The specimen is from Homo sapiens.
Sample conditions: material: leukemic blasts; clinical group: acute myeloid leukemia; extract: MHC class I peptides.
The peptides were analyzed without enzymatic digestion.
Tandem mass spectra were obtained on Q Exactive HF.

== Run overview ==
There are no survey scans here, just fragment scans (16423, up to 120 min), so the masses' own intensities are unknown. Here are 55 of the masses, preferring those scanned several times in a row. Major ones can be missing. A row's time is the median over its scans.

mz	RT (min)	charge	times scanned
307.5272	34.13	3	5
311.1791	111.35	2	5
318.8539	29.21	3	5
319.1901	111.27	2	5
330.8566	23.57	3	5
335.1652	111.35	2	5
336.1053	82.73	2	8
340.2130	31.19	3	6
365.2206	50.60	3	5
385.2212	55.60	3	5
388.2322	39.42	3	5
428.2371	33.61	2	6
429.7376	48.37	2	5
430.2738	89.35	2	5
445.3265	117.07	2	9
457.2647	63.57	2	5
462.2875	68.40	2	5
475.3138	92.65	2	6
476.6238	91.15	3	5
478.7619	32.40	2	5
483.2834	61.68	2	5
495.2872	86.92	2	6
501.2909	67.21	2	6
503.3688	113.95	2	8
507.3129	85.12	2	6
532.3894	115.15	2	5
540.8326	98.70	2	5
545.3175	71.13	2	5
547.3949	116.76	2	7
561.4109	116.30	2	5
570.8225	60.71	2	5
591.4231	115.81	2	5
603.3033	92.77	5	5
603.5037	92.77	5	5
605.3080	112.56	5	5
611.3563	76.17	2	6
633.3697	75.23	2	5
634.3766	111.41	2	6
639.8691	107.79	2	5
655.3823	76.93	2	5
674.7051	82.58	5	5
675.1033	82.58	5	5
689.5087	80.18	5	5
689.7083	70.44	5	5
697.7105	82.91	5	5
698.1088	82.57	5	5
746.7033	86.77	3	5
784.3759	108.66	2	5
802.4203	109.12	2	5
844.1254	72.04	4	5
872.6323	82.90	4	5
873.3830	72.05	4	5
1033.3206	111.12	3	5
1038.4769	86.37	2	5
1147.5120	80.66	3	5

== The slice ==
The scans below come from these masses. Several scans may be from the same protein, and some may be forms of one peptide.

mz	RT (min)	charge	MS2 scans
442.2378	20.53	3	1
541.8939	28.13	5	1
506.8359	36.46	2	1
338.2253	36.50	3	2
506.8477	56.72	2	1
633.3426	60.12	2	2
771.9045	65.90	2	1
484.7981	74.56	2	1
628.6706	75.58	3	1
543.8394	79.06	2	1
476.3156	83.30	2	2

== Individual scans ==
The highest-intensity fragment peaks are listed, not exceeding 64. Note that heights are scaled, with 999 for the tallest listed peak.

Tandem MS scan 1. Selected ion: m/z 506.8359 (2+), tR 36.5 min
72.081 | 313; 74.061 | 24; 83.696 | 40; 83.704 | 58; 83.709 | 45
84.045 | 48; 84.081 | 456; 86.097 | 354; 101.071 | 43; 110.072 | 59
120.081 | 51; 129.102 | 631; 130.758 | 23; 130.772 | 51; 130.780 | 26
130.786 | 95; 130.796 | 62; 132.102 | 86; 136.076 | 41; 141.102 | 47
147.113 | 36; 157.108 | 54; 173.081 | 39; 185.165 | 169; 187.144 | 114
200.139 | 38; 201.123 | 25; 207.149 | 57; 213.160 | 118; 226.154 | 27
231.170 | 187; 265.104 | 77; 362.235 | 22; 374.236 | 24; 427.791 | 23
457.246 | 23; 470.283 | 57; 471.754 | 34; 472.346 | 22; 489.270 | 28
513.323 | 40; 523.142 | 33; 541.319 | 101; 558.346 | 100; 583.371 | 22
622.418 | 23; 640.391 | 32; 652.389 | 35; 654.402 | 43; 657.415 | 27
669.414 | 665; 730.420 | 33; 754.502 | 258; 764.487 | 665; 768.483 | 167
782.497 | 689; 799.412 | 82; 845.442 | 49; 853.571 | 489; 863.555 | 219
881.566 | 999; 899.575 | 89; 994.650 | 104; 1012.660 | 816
Annotated peaks:
- 881.566: b8
- 1012.660: precursor
- 782.497: b7
- 669.414: b6
- 764.487: b7-H2O
- 853.571: a8
- 84.081: immonium K-NH3
- 86.097: immonium L/I
- 72.081: immonium V
- 754.502: a7
- 863.555: b8-H2O
- 231.170: y2
- 213.160: y2-H2O
- 541.319: b5
- 132.102: y1
- 470.283: b4
- 84.045: immonium Q-NH3
- 101.071: immonium Q
- 513.323: a5
- 200.139: internal-KA
- 652.389: b6-NH3
- 472.346: y4
Call: RQGKAKLVI
Match probability: 0.99
Other possibilities: none in contention

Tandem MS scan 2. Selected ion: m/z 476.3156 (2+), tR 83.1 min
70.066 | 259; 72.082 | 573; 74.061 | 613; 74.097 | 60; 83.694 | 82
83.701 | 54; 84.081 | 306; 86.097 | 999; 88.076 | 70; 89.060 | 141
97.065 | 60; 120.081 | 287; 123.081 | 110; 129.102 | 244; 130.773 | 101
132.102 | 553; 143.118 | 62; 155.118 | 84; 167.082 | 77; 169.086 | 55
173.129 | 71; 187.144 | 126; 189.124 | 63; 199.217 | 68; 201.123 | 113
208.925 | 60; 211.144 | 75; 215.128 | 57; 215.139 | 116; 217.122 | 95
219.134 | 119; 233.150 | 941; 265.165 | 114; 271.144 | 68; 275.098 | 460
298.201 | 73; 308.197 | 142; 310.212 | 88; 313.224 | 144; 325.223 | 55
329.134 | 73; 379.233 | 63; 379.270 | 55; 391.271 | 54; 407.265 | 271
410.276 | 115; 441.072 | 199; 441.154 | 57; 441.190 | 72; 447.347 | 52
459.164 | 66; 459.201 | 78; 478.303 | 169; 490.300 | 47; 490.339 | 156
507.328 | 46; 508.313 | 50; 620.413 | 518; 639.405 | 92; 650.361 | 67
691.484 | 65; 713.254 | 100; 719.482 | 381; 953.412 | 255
Annotated peaks:
- 86.097: immonium L/I
- 233.150: y2
- 74.061: immonium T
- 72.082: immonium V
- 132.102: y1
- 620.413: b6
- 719.482: b7
- 84.081: immonium K-NH3
- 407.265: internal-PPLV
- 70.066: immonium P
- 313.224: b3
- 308.197: internal-PPL
- 215.139: y2-H2O
- 410.276: b4
- 201.123: internal-VT
- 639.405: y6
- 310.212: internal-PLV
- 211.144: internal-PL
- 173.129: internal-VT-CO
- 691.484: a7
- 379.233: internal-LAPP
- 508.313: internal-PPLVT
- 490.300: b5-NH3
- 507.328: b5
Call: KLAPPLVTL
Match probability: 0.99
Other possibilities: none in contention

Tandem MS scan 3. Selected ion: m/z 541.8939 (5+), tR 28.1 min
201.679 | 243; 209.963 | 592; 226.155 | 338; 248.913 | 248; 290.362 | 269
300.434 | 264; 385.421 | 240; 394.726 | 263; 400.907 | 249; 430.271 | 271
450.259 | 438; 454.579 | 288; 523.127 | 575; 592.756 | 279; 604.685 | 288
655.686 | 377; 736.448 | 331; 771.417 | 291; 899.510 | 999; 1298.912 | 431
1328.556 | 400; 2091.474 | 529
Annotated peaks: -
Call: unidentified

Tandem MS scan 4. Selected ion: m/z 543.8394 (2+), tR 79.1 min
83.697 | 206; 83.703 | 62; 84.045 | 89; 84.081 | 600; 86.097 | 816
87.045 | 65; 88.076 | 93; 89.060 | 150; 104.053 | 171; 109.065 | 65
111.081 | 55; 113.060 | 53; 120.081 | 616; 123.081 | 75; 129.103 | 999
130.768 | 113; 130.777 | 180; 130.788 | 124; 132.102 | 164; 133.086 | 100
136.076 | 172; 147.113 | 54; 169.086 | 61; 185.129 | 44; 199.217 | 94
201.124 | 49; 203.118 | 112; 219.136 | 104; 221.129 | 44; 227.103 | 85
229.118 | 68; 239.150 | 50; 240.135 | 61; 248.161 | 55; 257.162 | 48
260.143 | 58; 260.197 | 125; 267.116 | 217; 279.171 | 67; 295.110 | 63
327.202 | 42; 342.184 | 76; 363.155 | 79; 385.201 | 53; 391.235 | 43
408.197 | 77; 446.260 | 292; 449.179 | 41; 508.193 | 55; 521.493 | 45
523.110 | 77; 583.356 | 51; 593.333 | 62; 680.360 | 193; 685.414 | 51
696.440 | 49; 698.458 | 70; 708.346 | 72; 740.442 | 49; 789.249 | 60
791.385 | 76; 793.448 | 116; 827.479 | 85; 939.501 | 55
Annotated peaks:
- 86.097: immonium L/I
- 84.081: immonium K-NH3
- 104.053: immonium M
- 132.102: y1
- 260.197: y2
- 84.045: immonium Q-NH3
- 827.479: b7
- 240.135: b2-NH3
- 583.356: b5
- 239.150: b2-H2O
- 696.440: b6
- 257.162: b2
- 391.235: y3
- 327.202: internal-VNI
Call: KQVNILMKL
Match probability: 0.99
Other possibilities: none in contention

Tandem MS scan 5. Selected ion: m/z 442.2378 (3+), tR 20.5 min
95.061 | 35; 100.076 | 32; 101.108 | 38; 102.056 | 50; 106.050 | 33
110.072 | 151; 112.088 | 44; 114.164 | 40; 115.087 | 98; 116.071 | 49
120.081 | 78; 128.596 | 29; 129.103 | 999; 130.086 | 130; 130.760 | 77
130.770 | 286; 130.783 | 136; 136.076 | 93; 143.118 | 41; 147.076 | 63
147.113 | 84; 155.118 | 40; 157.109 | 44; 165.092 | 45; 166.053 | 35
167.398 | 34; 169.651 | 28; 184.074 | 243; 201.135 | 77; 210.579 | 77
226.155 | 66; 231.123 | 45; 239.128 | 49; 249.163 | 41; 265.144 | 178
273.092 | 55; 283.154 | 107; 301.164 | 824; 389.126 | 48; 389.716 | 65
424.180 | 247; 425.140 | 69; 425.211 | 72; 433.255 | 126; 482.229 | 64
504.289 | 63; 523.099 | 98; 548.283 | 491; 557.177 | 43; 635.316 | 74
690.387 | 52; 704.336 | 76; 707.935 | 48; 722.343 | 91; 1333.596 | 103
Annotated peaks:
- 129.103: y1-H2O
- 548.283: b4
- 130.086: y1-NH3
- 433.255: b3
- 136.076: immonium Y
- 722.343: b6
- 147.113: y1
- 704.336: b6-H2O
- 635.316: b5
- 504.289: y4
- 690.387: y6
- 112.088: immonium R-NH3
- 101.108: immonium K
Call: RYLDSSVRNSK
Match probability: 0.98
Other possibilities: none in contention

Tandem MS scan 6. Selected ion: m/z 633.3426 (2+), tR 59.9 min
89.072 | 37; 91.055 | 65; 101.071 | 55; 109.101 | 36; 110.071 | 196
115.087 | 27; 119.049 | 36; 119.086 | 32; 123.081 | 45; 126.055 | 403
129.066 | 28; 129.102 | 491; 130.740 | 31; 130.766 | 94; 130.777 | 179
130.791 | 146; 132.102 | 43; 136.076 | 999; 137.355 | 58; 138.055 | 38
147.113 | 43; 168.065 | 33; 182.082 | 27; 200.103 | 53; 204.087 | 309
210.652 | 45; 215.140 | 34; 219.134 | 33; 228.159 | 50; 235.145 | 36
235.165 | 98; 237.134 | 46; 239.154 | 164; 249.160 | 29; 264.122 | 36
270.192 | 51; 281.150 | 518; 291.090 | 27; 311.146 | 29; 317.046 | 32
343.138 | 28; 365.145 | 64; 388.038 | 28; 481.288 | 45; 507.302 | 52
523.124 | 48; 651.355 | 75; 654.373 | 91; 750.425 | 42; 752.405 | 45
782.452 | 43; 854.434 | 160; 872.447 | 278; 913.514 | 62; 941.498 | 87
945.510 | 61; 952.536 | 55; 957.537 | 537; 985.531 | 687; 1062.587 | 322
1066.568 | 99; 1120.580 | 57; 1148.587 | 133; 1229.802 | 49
Annotated peaks:
- 136.076: immonium Y
- 985.531: b9
- 957.537: a9
- 281.150: y2
- 872.447: b8
- 854.434: b8-H2O
- 1148.587: b10
- 1066.568: y9
- 1120.580: y10-NH3
- 101.071: a1
- 200.103: b2
- 752.405: y6
Call: QAARSARMLYV
Match probability: 0.99
Other possibilities: none in contention

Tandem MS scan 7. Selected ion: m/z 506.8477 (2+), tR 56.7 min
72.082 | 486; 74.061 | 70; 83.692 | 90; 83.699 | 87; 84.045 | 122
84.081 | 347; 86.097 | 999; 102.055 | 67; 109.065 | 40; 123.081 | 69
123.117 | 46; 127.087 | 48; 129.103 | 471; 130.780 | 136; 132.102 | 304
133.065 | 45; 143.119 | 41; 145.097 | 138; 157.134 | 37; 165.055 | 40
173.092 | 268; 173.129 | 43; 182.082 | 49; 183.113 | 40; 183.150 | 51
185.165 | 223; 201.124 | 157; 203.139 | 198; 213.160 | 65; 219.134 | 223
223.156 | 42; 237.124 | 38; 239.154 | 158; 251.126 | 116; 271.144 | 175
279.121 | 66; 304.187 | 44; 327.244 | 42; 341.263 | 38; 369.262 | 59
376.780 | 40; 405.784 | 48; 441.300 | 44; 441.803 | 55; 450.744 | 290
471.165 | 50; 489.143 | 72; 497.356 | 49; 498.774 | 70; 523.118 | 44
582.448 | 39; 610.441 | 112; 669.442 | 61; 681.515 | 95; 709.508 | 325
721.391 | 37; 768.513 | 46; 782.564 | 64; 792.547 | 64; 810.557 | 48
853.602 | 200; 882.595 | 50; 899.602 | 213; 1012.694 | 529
Annotated peaks:
- 86.097: immonium L/I
- 1012.694: precursor
- 72.082: immonium V
- 84.081: immonium K-NH3
- 709.508: b6
- 132.102: y1
- 185.165: a2
- 899.602: y8
- 203.139: y2
- 610.441: b5
- 681.515: a6
- 74.061: immonium T
- 213.160: b2
- 782.564: a7
- 792.547: b7-H2O
- 369.262: b3
- 497.356: b4
- 405.784: b7^2+
- 810.557: b7
- 304.187: y3
- 441.300: b8^2+
- 582.448: a5
- 341.263: a3
Call: IVRKLVTAL
Match probability: 0.99
Other possibilities: none in contention

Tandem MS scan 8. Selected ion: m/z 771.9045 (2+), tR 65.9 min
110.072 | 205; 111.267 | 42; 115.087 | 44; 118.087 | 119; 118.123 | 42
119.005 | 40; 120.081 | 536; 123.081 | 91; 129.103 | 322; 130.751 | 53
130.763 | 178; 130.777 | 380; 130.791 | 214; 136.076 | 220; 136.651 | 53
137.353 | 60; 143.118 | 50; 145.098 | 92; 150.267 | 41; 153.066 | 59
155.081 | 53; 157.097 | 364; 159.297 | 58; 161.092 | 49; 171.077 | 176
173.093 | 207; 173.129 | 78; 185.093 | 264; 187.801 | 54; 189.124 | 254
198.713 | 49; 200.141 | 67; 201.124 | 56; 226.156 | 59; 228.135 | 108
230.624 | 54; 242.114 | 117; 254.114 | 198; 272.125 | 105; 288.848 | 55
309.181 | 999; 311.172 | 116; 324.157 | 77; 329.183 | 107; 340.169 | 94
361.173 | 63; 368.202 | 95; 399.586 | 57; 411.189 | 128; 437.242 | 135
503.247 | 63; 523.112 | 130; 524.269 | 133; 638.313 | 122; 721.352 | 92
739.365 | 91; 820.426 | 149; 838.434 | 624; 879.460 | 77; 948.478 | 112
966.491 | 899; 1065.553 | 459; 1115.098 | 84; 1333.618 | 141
Annotated peaks:
- 966.491: b9
- 838.434: b8
- 1065.553: b10
- 157.097: a2
- 185.093: b2
- 189.124: y2
- 820.426: b8-H2O
- 437.242: internal-PPEI
- 524.269: b5
- 411.189: b4
- 638.313: b6
- 118.087: y1
- 311.172: internal-INT-H2O
- 948.478: b9-H2O
- 329.183: internal-INT
- 721.352: b7-H2O
- 739.365: b7
- 324.157: internal-PPE
- 361.173: internal-TSTA
Call: SPPEINTVQVTSTAV
Match probability: 0.99
Other possibilities: none in contention

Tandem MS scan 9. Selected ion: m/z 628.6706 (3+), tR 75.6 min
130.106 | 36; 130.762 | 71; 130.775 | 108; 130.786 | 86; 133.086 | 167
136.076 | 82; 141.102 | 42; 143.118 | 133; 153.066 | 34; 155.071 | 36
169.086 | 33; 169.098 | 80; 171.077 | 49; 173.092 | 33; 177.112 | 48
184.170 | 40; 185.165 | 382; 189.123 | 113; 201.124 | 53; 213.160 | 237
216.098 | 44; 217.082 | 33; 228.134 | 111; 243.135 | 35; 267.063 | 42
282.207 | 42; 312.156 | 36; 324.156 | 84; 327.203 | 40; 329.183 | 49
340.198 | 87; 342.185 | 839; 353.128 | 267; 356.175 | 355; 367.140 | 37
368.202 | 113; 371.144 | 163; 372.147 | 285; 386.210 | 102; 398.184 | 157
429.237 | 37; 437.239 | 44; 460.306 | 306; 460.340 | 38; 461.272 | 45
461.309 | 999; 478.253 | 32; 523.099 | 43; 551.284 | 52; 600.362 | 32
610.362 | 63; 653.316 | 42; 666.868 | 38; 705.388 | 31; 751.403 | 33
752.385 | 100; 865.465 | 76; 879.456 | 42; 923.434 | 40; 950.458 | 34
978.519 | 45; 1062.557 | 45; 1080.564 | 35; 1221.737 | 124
Relative to scan 8, this peptide measures about 341.20 Da heavier. Recurring here: that scan's y2. Moved by the same mass: scan 8's b4 to 752.385 (b7 here), b5 to 865.465 (b8 here), b7 to 1080.564 (b10 here).
Annotated peaks:
- 185.165: a2
- 213.160: b2
- 189.123: y2
- 752.385: b7
- 865.465: b8
- 1062.557: b10-H2O
- 429.237: b4
- 1080.564: b10
- 478.253: y5
- 705.388: y7
Call: VIESPPEINTVQVTSTAV
Match probability: 0.90
Other possibilities: none in contention

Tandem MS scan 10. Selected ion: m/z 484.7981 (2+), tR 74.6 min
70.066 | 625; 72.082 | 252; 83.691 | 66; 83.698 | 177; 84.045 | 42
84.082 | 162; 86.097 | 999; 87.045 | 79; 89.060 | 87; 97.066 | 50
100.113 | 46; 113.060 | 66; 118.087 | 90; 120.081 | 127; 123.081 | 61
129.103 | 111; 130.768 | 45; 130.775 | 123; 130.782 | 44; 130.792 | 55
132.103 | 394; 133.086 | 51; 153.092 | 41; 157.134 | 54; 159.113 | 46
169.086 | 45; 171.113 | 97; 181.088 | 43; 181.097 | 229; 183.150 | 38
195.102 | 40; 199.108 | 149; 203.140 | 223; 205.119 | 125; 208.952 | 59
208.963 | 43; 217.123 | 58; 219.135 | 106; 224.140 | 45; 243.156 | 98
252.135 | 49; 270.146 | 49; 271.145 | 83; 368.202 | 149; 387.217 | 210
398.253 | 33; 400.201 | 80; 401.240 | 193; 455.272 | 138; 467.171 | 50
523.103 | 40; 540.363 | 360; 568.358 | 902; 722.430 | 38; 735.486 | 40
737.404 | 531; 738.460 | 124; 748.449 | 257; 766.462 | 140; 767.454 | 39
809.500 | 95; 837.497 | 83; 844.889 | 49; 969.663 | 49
Annotated peaks:
- 86.097: immonium L/I
- 568.358: b5
- 70.066: immonium P
- 132.103: y1
- 540.363: a5
- 748.449: b7-H2O
- 181.097: internal-PT-H2O
- 203.140: y2
- 401.240: y4
- 199.108: internal-PT
- 766.462: b7
- 455.272: b4
- 738.460: a7
- 219.135: b4-H2O^2+
- 171.113: internal-LG
- 809.500: a8
- 837.497: b8
- 252.135: internal-PTA-H2O
- 270.146: internal-PTA
- 84.045: immonium Q-NH3
- 398.253: b3
Call: RQLGLPTAL
Match probability: 0.99
Other possibilities: none in contention

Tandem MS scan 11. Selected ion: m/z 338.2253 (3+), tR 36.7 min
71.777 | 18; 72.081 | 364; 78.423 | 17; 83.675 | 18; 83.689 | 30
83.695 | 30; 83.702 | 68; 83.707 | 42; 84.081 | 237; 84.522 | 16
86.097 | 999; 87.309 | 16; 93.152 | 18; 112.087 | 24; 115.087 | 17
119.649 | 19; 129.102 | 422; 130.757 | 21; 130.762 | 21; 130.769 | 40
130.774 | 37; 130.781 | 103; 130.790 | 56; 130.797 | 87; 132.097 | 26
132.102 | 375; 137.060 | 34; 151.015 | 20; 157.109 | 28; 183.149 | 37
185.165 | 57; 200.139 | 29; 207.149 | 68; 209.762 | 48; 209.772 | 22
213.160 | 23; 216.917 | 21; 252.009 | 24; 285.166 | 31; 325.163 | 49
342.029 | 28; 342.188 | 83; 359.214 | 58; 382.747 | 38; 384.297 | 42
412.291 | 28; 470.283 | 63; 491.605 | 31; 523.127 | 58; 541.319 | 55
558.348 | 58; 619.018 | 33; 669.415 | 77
Same neutral mass as scan 1, in a different charge state and at about the same time. The peaks in common include that scan's b4, b5, b6 and y1.
Annotated peaks:
- 86.097: immonium L/I
- 132.102: y1
- 72.081: immonium V
- 84.081: immonium K-NH3
- 342.188: b3
- 669.415: b6
- 470.283: b4
- 541.319: b5
- 325.163: b3-NH3
- 382.747: b7-H2O^2+
- 285.166: b2
- 200.139: internal-KA
- 412.291: internal-AKLV
- 112.087: immonium R-NH3
- 213.160: y2-H2O
Call: RQGKAKLVI
Match probability: 0.99
Other possibilities: none in contention

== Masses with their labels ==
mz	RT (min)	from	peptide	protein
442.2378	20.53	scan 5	RYLDSSVRNSK	MKLN1
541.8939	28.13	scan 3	unknown	-
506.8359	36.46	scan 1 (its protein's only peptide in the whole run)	RQGKAKLVI	RPL30 (rests on one peptide)
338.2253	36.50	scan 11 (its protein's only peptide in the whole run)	RQGKAKLVI	RPL30 (rests on one peptide)
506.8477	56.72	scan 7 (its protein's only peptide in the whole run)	IVRKLVTAL	SMCR8 (rests on one peptide)
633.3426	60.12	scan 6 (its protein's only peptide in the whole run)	QAARSARMLYV	KIAA0753 (rests on one peptide)
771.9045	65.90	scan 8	SPPEINTVQVTSTAV	CSN3 of Bos taurus, a contaminant
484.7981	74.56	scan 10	RQLGLPTAL	MRTO4
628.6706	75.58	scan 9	VIESPPEINTVQVTSTAV	CSN3 of Bos taurus, a contaminant
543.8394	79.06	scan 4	KQVNILMKL	EXOC1
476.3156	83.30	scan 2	KLAPPLVTL	AP2B1 (or a close relative)

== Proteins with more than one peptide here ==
- Scans 8 and 9: 2 peptides of Kappa-casein (CSN3, P02668, Bos taurus), a common contaminant. These scans cover residues 173-190 of its 190 residues.